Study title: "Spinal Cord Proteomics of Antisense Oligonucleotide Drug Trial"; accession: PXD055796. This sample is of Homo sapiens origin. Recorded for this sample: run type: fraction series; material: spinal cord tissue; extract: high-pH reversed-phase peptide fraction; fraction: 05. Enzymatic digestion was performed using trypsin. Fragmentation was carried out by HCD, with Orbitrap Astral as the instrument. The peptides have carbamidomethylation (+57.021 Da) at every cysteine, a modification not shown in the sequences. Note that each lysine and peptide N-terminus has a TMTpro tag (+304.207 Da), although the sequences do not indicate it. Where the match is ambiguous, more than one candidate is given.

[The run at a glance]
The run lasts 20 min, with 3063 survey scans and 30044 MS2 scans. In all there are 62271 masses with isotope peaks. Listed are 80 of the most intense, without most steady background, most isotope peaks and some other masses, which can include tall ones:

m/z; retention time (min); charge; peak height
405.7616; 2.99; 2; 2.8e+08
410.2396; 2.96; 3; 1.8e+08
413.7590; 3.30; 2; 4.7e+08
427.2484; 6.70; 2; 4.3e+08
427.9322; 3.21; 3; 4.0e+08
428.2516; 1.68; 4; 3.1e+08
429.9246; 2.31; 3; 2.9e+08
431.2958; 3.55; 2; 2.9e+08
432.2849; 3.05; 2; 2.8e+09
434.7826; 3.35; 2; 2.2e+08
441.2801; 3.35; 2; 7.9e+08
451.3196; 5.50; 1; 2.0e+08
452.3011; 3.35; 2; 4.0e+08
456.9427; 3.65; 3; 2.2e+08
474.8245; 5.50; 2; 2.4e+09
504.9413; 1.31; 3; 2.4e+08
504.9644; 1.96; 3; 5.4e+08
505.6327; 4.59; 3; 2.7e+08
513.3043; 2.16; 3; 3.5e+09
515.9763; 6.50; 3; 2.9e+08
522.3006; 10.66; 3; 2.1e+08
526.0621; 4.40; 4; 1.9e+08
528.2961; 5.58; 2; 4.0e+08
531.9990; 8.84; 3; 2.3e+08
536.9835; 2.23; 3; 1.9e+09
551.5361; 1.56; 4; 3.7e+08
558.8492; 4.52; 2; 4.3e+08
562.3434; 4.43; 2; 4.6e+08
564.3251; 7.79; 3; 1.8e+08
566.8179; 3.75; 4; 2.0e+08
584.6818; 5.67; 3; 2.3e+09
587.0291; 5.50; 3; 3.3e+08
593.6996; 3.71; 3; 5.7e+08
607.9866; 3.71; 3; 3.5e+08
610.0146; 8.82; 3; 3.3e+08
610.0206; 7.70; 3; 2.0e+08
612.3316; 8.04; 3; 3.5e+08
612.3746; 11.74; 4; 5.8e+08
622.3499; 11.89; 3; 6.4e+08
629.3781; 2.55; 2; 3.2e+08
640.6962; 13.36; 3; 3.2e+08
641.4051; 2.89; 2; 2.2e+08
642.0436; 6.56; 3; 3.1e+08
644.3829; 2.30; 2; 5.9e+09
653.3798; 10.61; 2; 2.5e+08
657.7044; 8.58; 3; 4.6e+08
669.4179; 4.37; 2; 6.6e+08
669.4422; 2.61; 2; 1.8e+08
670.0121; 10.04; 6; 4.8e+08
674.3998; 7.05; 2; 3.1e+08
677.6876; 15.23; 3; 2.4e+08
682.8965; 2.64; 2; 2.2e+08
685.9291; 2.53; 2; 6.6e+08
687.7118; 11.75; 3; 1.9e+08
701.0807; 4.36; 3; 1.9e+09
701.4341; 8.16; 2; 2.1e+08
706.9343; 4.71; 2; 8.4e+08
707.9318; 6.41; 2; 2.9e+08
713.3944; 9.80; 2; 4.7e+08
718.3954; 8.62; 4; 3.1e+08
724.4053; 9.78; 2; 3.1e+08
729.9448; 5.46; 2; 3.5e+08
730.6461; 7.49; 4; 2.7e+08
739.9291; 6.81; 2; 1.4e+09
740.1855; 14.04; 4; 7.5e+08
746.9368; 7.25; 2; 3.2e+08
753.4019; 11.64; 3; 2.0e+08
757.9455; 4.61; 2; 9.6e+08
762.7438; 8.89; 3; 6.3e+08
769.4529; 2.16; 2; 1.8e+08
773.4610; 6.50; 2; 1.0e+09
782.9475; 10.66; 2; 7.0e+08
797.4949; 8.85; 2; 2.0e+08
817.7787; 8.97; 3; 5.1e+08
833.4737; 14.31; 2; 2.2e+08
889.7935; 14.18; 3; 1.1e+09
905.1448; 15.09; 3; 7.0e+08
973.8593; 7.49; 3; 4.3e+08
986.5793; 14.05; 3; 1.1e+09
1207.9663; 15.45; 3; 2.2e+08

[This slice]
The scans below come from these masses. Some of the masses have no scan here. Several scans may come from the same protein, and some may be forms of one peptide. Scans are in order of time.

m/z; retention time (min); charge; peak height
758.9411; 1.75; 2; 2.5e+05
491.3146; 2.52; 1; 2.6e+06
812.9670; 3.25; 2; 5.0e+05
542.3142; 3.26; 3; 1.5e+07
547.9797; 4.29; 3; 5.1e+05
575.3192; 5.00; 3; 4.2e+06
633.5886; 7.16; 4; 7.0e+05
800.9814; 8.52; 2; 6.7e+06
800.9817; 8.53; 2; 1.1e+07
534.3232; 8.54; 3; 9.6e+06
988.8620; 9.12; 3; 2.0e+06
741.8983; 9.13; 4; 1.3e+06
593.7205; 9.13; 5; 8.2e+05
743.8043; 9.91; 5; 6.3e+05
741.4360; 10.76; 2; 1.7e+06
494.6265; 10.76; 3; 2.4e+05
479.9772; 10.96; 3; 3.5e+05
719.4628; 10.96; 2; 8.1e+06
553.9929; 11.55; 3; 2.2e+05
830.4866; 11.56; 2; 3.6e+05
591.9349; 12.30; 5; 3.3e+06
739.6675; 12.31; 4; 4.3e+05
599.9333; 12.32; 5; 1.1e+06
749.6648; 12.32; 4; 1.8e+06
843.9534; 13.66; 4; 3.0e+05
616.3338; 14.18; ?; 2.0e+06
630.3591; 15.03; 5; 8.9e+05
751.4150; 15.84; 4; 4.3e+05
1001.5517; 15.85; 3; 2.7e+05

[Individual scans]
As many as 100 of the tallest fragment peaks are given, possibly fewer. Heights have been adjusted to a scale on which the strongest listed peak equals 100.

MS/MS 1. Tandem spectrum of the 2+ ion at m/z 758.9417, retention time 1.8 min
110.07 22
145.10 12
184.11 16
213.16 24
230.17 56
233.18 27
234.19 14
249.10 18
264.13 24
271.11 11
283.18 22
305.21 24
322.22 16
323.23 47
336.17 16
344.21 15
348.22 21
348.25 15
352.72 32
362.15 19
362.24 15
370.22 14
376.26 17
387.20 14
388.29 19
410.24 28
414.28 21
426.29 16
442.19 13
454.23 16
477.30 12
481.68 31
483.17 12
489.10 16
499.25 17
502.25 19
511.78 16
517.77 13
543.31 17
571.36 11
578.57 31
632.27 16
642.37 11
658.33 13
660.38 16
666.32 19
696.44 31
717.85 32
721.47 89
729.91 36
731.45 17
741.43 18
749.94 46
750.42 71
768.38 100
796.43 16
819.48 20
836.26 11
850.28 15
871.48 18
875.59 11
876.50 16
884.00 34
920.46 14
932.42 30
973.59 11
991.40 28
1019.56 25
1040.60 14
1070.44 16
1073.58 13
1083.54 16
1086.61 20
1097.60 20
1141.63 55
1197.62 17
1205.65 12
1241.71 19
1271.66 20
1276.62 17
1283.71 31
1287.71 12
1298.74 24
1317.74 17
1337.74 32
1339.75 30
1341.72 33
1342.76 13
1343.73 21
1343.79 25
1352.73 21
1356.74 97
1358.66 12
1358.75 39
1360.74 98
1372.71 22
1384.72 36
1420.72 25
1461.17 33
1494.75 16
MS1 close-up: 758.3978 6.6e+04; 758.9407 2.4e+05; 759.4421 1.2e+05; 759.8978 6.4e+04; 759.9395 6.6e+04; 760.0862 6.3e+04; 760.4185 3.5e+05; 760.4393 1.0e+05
Best candidate: ATFGDNKR
Estimated confidence: probable
What each peak is:
tag ion 305.21
a1+ 348.25
b1+ 376.26
y4-NH3++ 410.24
b2+ 477.30
y6-H2O++ 511.78
y3+ 721.47
precursor-H2O++ 749.94
precursor-NH3++ 750.42
b5+ 796.43
y5-NH3+ 876.50
y6+ 1040.60
y7+ 1141.63
b7+ 1342.76

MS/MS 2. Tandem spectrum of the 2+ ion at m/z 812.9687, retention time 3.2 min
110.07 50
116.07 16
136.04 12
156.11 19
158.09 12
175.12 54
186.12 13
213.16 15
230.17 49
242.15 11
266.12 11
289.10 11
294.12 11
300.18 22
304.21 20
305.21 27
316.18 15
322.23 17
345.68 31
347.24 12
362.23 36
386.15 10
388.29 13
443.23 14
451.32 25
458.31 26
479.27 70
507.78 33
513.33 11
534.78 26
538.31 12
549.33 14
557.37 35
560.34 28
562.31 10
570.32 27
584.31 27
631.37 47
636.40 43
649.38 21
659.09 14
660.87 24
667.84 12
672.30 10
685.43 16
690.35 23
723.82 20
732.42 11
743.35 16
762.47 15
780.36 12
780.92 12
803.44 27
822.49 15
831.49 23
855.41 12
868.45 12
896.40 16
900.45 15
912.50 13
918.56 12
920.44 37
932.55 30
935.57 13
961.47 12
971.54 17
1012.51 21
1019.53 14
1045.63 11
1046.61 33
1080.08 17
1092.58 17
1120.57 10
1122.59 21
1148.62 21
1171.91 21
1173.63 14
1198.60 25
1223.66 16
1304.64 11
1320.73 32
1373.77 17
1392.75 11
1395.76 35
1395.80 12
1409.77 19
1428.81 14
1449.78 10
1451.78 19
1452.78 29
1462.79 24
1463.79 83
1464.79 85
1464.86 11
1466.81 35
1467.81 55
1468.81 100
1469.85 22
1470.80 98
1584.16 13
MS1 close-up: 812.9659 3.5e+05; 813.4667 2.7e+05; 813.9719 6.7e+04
Best candidate: PCQLHQVIVAR
Estimated confidence: secure
What each peak is:
imm. H 110.07
y1-NH3+ 158.09
y1+ 175.12
tag ion 305.21
y4+ 458.31
b6++ 534.78
y5+ 557.37
b7++ 584.31
y6+ 685.43
b3+ 690.35
b4+ 803.44
y7+ 822.49
y8-NH3+ 918.56
y8+ 935.57
y9-NH3+ 1046.61
y10+ 1223.66

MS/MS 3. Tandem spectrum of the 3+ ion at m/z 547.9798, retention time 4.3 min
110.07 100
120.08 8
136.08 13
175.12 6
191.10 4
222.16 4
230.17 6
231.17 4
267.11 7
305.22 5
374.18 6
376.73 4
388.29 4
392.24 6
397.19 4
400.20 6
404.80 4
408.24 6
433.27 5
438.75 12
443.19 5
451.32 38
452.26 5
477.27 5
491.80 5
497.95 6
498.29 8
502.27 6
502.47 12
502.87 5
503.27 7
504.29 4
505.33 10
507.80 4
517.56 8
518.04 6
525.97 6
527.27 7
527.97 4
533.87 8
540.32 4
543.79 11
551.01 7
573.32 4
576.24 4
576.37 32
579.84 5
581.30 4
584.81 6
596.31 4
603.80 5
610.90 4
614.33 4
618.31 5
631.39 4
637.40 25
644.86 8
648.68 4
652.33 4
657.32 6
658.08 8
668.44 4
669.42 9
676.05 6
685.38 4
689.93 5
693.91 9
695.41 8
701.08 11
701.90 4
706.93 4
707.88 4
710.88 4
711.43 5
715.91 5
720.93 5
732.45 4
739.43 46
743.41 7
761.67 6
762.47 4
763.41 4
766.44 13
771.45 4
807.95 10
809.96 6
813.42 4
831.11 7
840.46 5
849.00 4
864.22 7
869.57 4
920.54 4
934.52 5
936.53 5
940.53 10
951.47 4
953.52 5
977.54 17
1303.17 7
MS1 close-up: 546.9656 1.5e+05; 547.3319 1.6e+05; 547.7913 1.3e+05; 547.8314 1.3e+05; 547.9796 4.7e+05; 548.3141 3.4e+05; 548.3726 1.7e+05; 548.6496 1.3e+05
Best candidate: SLAYHEWK
Estimated confidence: secure
What each peak is:
imm. H 110.07
imm. Y 136.08
tag ion 305.22
b1+ 392.24
b5++ 438.75
y1+ 451.32
y4++ 452.26
b6++ 503.27
b2+ 505.33
b3+ 576.37
b7++ 596.31
y2+ 637.40
a4+ 711.43
b4+ 739.43
y3+ 766.44

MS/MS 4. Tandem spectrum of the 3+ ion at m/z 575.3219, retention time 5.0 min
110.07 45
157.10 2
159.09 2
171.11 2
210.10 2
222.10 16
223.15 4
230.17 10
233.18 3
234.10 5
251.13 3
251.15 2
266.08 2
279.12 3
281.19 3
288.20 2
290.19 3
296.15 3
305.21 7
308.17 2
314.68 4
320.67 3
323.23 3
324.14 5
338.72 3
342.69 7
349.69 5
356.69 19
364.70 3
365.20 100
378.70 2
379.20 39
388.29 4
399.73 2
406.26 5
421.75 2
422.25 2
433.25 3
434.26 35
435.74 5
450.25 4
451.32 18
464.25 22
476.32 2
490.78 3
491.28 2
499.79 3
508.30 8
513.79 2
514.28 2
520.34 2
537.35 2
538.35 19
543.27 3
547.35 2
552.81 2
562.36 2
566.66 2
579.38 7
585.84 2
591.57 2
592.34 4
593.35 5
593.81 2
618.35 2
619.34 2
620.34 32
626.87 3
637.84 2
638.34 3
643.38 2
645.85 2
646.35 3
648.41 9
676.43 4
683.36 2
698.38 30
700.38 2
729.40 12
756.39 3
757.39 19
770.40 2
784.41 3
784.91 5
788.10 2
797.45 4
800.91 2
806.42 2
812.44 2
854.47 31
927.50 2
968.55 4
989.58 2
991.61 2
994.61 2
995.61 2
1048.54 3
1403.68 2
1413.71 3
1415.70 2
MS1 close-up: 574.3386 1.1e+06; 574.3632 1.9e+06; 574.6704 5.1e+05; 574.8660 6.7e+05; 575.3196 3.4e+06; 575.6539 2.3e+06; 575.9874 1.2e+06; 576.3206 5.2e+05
Best candidate: EWHIGVCSK
Estimated confidence: secure
What each peak is:
imm. H 110.07
internal GV 157.10
imm. W 159.09
internal IG 171.11
internal HI-CO 223.15
internal HI 251.15
internal WH-CO 296.15
tag ion 305.21
internal HIG 308.17
internal WH 324.14
y3++ 349.69
b3++ 379.20
a1+ 406.26
b1+ 434.26
b4++ 435.74
y1+ 451.32
b5++ 464.25
b6++ 513.79
b6++ M+1 514.28
y2-H2O+ 520.34
y2+ 538.35
y7++ 552.81
a2+ 592.34
b7++ 593.81
b2+ 620.34
y8++ 645.85
y8++ M+1 646.35
y3+ 698.38
a3+ 729.40
b3+ 757.39
y4+ 797.45
y5+ 854.47
b5+ 927.50

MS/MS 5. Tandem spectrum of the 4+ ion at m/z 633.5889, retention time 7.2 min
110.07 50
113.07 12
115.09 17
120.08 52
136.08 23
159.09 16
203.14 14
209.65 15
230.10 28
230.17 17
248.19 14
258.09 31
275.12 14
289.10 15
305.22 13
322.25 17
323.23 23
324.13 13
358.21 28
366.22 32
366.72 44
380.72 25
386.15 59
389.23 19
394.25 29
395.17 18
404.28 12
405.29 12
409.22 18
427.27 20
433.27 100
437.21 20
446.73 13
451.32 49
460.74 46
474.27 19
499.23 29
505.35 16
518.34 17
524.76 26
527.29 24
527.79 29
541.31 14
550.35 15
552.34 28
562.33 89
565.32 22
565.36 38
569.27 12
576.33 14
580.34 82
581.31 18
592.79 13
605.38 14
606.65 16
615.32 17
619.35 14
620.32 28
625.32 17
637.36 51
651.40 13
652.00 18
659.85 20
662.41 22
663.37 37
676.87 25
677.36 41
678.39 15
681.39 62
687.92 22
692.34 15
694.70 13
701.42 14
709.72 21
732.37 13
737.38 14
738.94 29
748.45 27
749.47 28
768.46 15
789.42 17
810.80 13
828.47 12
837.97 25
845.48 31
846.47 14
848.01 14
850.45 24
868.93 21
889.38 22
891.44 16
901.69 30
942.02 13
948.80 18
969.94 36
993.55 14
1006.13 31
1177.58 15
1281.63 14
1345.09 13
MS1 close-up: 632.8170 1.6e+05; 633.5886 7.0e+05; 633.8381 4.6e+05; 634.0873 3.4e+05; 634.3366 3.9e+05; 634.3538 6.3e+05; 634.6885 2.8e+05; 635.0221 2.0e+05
Best candidate: QFTPCQLLADHANS(-18.01)PNK
Estimated confidence: probable
What each peak is:
imm. H 110.07
imm. F 120.08
tag ion 305.22
internal ADH 324.13
y4++ 366.22
internal PCQ 386.15
internal ADHA 395.17
a1+ 405.29
b1+ 433.27
internal LADH 437.21
y1+ 451.32
internal PCQL 499.23
y7++ 527.29
y7++ M+1 527.79
a2+ 552.34
b2-H2O+ 562.33
y2+ 565.36
b2+ 580.34
y9++ 620.32
y3+ 662.41
b3-H2O+ 663.37
y10++ 676.87
b3+ 681.39
y5-NH3+ 828.47
y5+ 845.48
y13-NH3++ 868.93

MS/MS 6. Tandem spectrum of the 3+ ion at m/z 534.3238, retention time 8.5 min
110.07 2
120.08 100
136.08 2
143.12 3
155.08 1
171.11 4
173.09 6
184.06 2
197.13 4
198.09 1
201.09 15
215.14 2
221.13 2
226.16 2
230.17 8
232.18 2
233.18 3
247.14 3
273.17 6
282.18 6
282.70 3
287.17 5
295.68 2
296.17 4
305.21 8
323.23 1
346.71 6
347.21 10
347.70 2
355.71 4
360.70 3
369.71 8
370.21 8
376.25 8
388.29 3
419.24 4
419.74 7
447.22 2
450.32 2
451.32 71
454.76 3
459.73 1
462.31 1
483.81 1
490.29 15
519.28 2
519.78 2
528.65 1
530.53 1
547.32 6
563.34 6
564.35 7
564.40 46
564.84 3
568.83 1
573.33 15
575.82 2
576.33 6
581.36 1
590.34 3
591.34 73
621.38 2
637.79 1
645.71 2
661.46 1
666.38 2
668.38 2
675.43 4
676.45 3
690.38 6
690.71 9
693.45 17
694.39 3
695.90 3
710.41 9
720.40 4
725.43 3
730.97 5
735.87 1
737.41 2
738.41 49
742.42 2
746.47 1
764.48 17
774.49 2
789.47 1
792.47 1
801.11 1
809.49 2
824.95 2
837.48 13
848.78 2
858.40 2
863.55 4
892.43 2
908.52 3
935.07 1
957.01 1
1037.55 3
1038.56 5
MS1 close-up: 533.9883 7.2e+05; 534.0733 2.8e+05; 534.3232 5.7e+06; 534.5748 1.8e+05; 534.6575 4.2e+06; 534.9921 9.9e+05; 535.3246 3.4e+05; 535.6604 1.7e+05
Best candidate: ANTFVAELK
Estimated confidence: secure
What each peak is:
imm. F 120.08
internal VA-CO 143.12
internal VA 171.11
internal AE-CO 173.09
internal AE 201.09
y1++ 226.16
internal FV 247.14
y2++ 282.70
tag ion 305.21
b1+ 376.25
internal FVAE 447.22
y1+ 451.32
b2+ 490.29
precursor-NH3+++ 528.65
a3+ 563.34
y2+ 564.40
b3-H2O+ 573.33
b3+ 591.34
y3-H2O+ 675.43
y3+ 693.45
a4+ 710.41
b4-H2O+ 720.40
b4+ 738.41
y4-H2O+ 746.47
y4+ 764.48
a5+ 809.49
b5+ 837.48
y5+ 863.55
b6+ 908.52
b7+ 1037.55

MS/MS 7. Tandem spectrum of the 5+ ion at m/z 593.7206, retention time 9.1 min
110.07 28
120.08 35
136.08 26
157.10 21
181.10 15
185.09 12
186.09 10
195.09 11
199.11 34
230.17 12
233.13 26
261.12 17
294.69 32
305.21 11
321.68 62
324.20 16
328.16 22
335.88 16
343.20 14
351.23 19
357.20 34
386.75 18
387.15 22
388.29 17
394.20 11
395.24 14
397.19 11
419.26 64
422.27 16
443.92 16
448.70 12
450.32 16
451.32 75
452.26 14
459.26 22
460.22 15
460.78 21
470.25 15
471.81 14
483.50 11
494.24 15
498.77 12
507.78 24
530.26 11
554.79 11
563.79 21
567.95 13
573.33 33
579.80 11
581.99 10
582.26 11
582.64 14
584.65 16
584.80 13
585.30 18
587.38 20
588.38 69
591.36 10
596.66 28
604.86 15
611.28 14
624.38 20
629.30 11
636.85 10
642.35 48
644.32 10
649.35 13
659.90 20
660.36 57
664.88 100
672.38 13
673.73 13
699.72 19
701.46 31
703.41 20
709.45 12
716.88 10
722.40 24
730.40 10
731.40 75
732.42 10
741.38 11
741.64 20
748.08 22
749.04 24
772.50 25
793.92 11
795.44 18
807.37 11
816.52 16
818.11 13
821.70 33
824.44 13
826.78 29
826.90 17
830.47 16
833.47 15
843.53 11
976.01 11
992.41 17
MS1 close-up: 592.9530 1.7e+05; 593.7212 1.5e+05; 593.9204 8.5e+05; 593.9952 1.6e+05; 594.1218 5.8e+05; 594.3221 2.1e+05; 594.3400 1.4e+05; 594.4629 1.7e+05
Best candidate: GGPGSAVSPYPTFNPSSDVAALHK
Estimated confidence: secure
What each peak is:
imm. H 110.07
imm. F 120.08
imm. Y 136.08
y2++ 294.69
tag ion 305.21
y3++ 351.23
y4++ 386.75
internal PSSD 387.15
b2+ 419.26
y5++ 422.27
y1+ 451.32
internal PTFN 460.22
y6++ 471.81
b4+ 573.33
y2+ 588.38
y14+++ 596.66
b5-H2O+ 642.35
b5+ 660.36
y10++ 664.88
y3+ 701.46
a6+ 703.41
b6+ 731.40
y4+ 772.50
y12++ 795.44
b7+ 830.47
y5+ 843.53
y15++ 976.01

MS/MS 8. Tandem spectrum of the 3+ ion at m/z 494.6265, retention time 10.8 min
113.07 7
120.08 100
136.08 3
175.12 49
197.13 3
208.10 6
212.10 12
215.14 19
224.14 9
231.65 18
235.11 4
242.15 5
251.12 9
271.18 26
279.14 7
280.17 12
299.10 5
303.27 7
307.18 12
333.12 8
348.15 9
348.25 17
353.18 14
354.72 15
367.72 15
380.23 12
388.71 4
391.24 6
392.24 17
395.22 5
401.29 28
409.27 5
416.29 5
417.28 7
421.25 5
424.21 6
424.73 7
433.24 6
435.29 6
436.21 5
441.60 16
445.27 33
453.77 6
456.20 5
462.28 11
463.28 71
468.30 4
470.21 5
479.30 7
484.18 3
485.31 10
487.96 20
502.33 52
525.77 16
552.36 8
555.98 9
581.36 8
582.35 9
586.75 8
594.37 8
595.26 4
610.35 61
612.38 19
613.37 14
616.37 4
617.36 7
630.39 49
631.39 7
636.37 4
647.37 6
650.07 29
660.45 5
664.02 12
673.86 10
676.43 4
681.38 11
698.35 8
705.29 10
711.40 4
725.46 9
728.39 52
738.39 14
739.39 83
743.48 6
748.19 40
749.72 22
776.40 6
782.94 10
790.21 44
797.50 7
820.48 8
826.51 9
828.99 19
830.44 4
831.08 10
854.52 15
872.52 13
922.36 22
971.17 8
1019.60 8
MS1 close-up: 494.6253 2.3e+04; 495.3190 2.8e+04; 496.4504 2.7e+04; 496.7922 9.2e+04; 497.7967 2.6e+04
Best candidate: SAFELQTILR
Estimated confidence: secure
What each peak is:
imm. F 120.08
y1+ 175.12
internal TI-H2O 197.13
internal TI 215.14
internal LQ 242.15
y2-NH3+ 271.18
internal AFE 348.15
b1+ 392.24
y3+ 401.29
a2+ 435.29
b2-H2O+ 445.27
b2+ 463.28
y4-NH3+ 485.31
y4+ 502.33
a3+ 582.35
b3+ 610.35
y5-H2O+ 612.38
y5-NH3+ 613.37
y5+ 630.39
a4+ 711.40
y6-H2O+ 725.46
b4+ 739.39
y6+ 743.48
y7-H2O+ 854.52
y7+ 872.52
y8+ 1019.60

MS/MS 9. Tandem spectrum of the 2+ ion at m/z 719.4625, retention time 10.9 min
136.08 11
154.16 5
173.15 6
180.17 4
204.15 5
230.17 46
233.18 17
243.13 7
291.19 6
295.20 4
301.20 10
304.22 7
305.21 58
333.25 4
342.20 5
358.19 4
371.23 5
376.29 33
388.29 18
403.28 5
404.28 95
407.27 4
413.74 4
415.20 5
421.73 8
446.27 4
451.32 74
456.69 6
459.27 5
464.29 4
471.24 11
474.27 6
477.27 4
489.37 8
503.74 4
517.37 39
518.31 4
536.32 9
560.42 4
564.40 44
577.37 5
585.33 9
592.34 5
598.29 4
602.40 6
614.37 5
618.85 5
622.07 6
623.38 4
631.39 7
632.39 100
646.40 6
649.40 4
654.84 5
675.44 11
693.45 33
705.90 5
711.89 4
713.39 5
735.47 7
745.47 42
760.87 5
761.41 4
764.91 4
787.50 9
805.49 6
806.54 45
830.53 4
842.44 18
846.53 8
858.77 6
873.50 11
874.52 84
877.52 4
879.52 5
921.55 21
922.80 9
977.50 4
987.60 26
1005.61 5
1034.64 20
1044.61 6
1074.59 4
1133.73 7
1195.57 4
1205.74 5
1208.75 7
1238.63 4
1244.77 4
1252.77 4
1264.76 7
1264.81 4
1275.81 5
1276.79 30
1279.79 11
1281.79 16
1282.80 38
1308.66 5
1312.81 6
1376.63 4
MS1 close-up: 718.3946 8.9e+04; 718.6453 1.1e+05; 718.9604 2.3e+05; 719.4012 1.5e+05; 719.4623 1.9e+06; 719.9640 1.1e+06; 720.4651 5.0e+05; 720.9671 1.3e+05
Best candidate: VLDLELK
Estimated confidence: secure
What each peak is:
internal LE 243.13
tag ion 305.21
internal LDL 342.20
a1+ 376.29
b1+ 404.28
y1+ 451.32
internal LDLE 471.24
a2+ 489.37
b2+ 517.37
y2+ 564.40
b3+ 632.39
y3+ 693.45
b4+ 745.47
y4+ 806.54
b5+ 874.52
y5+ 921.55
b6+ 987.60
y6+ 1034.64

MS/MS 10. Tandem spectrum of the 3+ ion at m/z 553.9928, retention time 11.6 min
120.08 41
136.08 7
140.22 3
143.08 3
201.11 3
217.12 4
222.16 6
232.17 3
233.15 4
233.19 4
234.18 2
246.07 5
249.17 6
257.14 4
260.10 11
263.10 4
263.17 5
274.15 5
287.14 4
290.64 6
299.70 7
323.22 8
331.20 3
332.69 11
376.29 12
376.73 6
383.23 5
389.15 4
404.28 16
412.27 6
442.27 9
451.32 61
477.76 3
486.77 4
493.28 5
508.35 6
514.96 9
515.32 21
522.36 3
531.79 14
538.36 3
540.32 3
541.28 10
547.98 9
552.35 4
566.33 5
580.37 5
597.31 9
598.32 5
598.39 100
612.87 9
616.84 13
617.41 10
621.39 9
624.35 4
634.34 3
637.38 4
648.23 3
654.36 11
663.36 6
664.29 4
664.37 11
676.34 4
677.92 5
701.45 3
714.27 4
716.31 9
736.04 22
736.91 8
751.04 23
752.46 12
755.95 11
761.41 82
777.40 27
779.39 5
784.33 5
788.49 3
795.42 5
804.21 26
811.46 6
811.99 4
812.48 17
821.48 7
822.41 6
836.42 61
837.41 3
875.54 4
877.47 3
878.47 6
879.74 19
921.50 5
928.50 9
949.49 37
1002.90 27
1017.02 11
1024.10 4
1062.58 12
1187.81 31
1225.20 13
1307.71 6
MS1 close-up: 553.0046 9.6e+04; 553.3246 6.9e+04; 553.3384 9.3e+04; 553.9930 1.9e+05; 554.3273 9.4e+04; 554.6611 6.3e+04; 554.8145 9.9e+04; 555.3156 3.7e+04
Best candidate: VMEN(+0.98)GLLFK
Estimated confidence: secure
What each peak is:
imm. F 120.08
y2++ 299.70
a1+ 376.29
b1+ 404.28
y1+ 451.32
precursor-H2O+++ 547.98
y2+ 598.39
b3+ 664.37
b4+ 779.39
b5+ 836.42
a6+ 921.50
b6+ 949.49
b7+ 1062.58

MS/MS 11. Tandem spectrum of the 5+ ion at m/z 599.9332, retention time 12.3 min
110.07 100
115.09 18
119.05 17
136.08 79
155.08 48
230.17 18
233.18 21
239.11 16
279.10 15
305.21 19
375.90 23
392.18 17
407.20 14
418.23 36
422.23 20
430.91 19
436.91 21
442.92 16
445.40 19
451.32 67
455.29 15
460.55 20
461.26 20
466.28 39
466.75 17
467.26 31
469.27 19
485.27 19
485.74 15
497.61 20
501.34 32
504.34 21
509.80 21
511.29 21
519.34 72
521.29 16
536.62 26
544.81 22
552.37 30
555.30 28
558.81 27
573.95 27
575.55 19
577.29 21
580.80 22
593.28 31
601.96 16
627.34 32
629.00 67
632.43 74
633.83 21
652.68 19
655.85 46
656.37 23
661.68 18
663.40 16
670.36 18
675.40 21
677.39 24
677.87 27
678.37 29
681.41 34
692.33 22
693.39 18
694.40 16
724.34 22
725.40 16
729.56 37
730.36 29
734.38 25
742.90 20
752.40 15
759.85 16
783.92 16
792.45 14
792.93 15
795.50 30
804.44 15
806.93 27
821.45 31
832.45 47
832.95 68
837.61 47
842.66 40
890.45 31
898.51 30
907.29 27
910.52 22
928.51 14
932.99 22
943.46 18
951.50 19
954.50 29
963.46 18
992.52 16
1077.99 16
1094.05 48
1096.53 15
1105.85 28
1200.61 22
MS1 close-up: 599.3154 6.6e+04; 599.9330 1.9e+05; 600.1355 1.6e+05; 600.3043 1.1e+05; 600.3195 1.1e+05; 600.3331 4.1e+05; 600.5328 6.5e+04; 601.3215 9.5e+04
Best candidate: LTLYDIAHTPGVAADLSHIETK with a sodium ion in place of a proton (+21.982 Da) (unlocalised)
Estimated confidence: probable
What each peak is:
imm. H 110.07
imm. Y 136.08
tag ion 305.21
internal LYD 392.18
internal AHTP 407.20
y1+ 451.32
y5++ 466.28
b2-H2O+ 501.34
y6++ 509.80
b2+ 519.34
y2+ 552.37
y13+++ 555.30
b3+ 632.43
y3-H2O+ 663.40
y9++ 670.36
y3+ 681.41
y18+++ 734.38
y12++ 783.92
b4+ 795.50
y13++ 832.45
y13++ M+1 832.95
b5+ 910.52
b15++ 932.99
y15++ 951.50

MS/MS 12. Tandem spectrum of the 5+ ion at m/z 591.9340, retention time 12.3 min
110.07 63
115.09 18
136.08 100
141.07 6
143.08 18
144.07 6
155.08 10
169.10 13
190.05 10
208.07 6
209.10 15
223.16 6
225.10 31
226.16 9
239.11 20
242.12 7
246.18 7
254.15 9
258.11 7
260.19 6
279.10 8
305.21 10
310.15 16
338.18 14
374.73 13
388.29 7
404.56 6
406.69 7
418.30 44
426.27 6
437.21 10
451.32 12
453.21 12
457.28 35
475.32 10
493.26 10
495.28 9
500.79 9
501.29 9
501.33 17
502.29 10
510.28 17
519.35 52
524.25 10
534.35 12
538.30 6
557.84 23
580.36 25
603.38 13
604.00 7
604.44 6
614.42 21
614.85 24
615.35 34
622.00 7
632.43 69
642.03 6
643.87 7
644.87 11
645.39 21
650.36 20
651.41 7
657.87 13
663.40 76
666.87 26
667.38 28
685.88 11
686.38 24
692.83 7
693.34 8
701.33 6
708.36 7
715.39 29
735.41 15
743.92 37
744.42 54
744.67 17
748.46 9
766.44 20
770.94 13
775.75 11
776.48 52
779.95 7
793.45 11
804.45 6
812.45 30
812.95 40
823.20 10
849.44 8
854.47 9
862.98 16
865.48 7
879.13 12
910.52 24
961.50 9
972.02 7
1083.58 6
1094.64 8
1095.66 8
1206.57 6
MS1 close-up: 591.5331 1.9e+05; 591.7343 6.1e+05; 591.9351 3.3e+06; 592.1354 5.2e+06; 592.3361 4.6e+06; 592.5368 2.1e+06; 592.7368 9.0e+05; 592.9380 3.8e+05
Relative to scan 11, this peptide measures about 40.00 Da lighter. The peaks in common include that scan's b2+, b3+, b5+ and y1+. Shifted by that mass, divided by the ion's charge: scan 11's y9++ to 650.36, y13++ to 812.45.
Best candidate: LTLYDIAHTPGVAADLSHIET(-18.01)K
Estimated confidence: probable
What each peak is:
imm. H 110.07
internal AA-CO 115.09
imm. Y 136.08
internal AA 143.08
internal PG 155.08
internal AH 209.10
internal SH 225.10
y1++ 226.16
internal HT 239.11
internal PGV 254.15
internal AAD 258.11
internal YD 279.10
tag ion 305.21
internal AHT 310.15
internal LSH 338.18
b1+ 418.30
internal DIAH 437.21
y1+ 451.32
internal DLSH 453.21
y5++ 457.28
y6++ 500.79
y6++ M+1 501.29
b2-H2O+ 501.33
b2+ 519.35
y2+ 534.35
a3+ 604.44
b3-H2O+ 614.42
y8++ 614.85
y8++ M+1 615.35
b3+ 632.43
y3-H2O+ 645.39
y9++ 650.36
b9-H2O++ 657.87
y3+ 663.40
b9++ 666.87
b9++ M+1 667.38
y10++ 685.88
y11++ 735.41
b11++ 743.92
b11++ M+1 744.42
y4+ 776.48
b12++ 793.45
y13++ 812.45
y13++ M+1 812.95
y14-NH3++ 854.47
y14++ 862.98
b5+ 910.52
b7+ 1094.64
y7-H2O+ 1095.66

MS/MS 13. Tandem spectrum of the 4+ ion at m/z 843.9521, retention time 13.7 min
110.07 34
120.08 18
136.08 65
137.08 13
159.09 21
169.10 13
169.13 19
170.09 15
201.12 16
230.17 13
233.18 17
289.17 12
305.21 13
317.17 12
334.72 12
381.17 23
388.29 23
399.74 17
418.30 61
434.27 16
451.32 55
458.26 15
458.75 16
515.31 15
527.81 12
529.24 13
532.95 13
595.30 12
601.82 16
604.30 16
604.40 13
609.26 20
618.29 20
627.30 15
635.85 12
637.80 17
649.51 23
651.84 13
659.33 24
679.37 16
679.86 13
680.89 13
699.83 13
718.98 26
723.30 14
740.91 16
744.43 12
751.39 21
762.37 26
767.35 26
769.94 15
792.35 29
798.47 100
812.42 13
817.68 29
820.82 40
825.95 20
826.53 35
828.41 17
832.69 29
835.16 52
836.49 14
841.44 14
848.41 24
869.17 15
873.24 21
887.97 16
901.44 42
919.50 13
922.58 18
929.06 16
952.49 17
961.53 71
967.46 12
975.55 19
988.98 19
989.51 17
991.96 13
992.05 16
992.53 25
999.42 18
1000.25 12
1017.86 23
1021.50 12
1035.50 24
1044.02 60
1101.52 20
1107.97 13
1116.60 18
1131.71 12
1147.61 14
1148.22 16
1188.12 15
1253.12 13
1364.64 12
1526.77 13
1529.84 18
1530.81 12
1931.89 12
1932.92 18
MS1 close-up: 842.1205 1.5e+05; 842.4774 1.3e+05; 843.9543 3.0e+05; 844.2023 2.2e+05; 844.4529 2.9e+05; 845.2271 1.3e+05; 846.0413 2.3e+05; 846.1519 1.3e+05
Best candidate: LPPGEYILVPSTFEPNKDGDFCIR
Estimated confidence: probable
What each peak is:
imm. F 120.08
imm. Y 136.08
imm. Y M+1 137.08
tag ion 305.21
internal PPGE 381.17
b1+ 418.30
y4+ 595.30
y6+ 767.35
b5+ 798.47
y12++ 901.44
b6+ 961.53
y15-NH3++ 1035.50
y15++ 1044.02

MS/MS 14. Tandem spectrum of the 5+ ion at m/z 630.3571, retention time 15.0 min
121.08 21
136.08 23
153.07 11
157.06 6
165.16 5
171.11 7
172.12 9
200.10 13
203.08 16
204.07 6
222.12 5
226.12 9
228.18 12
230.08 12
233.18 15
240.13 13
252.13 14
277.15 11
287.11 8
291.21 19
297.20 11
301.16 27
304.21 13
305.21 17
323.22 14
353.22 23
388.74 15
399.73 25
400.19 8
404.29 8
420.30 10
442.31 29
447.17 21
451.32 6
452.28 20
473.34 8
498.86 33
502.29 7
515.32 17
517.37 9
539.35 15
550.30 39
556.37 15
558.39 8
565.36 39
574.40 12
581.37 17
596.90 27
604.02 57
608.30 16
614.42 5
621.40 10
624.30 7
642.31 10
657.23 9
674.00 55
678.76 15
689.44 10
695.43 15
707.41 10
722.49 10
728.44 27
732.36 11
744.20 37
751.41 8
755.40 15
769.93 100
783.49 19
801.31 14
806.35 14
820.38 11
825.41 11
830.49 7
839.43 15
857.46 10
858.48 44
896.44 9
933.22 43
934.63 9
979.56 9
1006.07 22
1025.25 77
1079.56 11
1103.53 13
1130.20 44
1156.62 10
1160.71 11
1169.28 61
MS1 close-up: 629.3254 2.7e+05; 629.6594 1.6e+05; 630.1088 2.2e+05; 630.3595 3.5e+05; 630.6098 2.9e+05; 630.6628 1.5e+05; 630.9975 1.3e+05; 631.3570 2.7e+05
Best candidate: FLYEELGLDSTSVFEDLKK via the M+2 peak
Estimated confidence: probable
What each peak is:
imm. Y 136.08
tag ion 305.21
y2++ 442.31
y1+ 451.32
b1+ 452.28
y3++ 498.86
y4++ 556.37
b2+ 565.36
b3+ 728.44
b4+ 857.46
b7+ 1156.62

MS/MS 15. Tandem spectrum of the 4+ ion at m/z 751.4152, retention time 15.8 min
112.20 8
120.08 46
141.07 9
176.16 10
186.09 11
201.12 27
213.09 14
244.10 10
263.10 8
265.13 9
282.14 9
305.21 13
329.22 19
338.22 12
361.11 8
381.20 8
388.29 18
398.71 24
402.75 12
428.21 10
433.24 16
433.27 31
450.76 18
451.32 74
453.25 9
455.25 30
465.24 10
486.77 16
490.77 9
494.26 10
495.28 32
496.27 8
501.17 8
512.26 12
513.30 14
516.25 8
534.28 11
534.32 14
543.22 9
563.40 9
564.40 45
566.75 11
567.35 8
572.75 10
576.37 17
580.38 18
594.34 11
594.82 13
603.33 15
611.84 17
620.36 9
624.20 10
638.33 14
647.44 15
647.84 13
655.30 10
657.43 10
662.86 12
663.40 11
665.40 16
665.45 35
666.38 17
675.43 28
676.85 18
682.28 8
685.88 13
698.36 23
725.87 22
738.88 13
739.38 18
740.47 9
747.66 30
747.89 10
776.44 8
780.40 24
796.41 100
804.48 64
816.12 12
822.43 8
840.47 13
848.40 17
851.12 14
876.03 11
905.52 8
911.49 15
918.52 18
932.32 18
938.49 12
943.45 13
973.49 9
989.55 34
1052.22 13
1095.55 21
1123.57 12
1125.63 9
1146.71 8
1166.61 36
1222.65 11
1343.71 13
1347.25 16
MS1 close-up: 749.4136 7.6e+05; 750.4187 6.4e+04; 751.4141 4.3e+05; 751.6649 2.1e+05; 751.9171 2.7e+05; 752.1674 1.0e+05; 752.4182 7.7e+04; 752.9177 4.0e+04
Best candidate: QTFDLADAQTVLALSECAVTLK
Estimated confidence: probable
What each peak is:
imm. F 120.08
tag ion 305.21
b1+ 433.27
y1+ 451.32
b2+ 534.32
y2+ 564.40
y3-H2O+ 647.44
y9++ 662.86
y3+ 665.45
b4+ 796.41
y12++ 804.48
b7+ 1095.55
b8+ 1166.61

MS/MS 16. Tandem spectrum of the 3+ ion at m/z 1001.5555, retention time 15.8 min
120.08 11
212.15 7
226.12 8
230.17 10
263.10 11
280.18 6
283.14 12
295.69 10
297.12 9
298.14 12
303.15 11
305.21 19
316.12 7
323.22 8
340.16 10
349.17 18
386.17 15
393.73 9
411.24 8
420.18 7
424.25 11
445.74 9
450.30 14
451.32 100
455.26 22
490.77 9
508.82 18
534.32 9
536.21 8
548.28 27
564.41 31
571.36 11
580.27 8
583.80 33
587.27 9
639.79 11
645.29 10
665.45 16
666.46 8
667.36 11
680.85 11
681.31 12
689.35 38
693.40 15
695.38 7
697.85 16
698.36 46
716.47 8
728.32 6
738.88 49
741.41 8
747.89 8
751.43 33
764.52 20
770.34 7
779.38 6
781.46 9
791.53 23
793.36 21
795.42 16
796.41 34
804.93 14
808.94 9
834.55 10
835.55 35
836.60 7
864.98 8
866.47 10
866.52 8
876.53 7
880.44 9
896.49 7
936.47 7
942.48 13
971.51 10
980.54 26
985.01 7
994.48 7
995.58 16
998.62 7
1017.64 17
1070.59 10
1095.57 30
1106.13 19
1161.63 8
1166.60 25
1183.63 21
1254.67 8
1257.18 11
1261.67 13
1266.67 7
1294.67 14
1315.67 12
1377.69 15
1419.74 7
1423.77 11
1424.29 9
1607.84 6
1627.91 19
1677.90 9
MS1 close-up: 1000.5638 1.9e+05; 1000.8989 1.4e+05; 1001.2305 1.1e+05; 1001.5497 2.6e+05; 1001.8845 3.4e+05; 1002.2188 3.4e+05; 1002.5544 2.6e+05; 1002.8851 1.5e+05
Same neutral mass as scan 15, at another charge and at about the same time. The peaks in common include that scan's b2+, b4+, b7+, b8+, y1+, y2+ and y3+.
Best candidate: QTFDLADAQTVLALSECAVTLK
Estimated confidence: secure
What each peak is:
imm. F 120.08
tag ion 305.21
internal ADAQ 386.17
y1+ 451.32
b2+ 534.32
y2+ 564.41
y3+ 665.45
y4+ 764.52
b4-NH3+ 779.38
b4+ 796.41
y5+ 835.55
b6+ 980.54
y6+ 995.58
b7+ 1095.57
y19++ 1161.63
b8+ 1166.60
b9+ 1294.67
b10-H2O+ 1377.69
b12+ 1607.84

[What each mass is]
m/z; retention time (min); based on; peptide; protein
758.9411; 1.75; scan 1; ATFGDNKR; PREPL
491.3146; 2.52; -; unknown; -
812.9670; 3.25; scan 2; PCQLHQVIVAR; CAPN2
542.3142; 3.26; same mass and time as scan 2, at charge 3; PCQLHQVIVAR; CAPN2
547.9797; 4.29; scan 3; SLAYHEWK; BTN3A3
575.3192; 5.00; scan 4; EWHIGVCSK; BTN3A3 (or a close relative)
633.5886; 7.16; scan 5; QFTPCQLLADHANS(-18.01)PNK; HADHA
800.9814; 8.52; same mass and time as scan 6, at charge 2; ANTFVAELK; MDH2
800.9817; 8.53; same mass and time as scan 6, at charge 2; ANTFVAELK; MDH2
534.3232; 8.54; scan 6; ANTFVAELK; MDH2
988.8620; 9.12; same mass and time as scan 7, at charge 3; GGPGSAVSPYPTFNPSSDVAALHK; ANXA1
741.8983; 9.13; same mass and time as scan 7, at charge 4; GGPGSAVSPYPTFNPSSDVAALHK; ANXA1
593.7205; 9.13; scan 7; GGPGSAVSPYPTFNPSSDVAALHK; ANXA1
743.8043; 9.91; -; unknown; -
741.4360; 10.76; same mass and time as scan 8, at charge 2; SAFELQTILR; CAPN2
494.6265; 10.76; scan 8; SAFELQTILR; CAPN2
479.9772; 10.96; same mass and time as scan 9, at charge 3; VLDLELK; ANXA1
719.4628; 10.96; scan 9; VLDLELK; ANXA1
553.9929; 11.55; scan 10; VMEN(+0.98)GLLFK; GPD1L
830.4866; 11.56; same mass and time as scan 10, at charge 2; VMEN(+0.98)GLLFK; GPD1L
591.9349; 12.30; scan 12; LTLYDIAHTPGVAADLSHIET(-18.01)K; MDH2
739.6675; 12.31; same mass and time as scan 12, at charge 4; LTLYDIAHTPGVAADLSHIET(-18.01)K; MDH2
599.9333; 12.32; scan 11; LTLYDIAHTPGVAADLSHIETK with a sodium ion in place of a proton (+21.982 Da) (unlocalised); MDH2
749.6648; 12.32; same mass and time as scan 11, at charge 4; LTLYDIAHTPGVAADLSHIETK with a sodium ion in place of a proton (+21.982 Da); the site is not settled; MDH2
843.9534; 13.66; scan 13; LPPGEYILVPSTFEPNKDGDFCIR; CAPN2
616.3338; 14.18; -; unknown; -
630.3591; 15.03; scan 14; FLYEELGLDSTSVFEDLKK via the M+2 peak; PREPL
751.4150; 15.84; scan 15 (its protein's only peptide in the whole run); QTFDLADAQTVLALSECAVTLK; XPOT (rests on one peptide)
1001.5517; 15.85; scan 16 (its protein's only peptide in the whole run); QTFDLADAQTVLALSECAVTLK; XPOT (rests on one peptide)

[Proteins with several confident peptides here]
- Scans 1 and 14: 2 peptides of Prolyl endopeptidase-like (PREPL, Q4J6C6). These scans cover residues 233-240 and 705-723 of its 727 residues.
- Scans 2, 8 and 13: 3 peptides of Calpain-2 catalytic subunit (CAPN2, P17655). These scans cover residues 477-500, 549-558 and 639-649 of its 700 residues.
- Scans 3 and 4: 2 peptides of Butyrophilin subfamily 3 member A3 (BTN3A3, O00478). These scans cover residues 326-333 and 406-414 of its 584 residues. 1 of the peptides could also come from a close relative.
- Scans 6, 11 and 12: 2 peptides of Malate dehydrogenase, mitochondrial (MDH2, P40926). These scans cover residues 53-74 and 177-185 of its 338 residues.
- Scans 7 and 9: 2 peptides of Annexin A1 (ANXA1, P04083). These scans cover residues 30-53 and 251-257 of its 346 residues.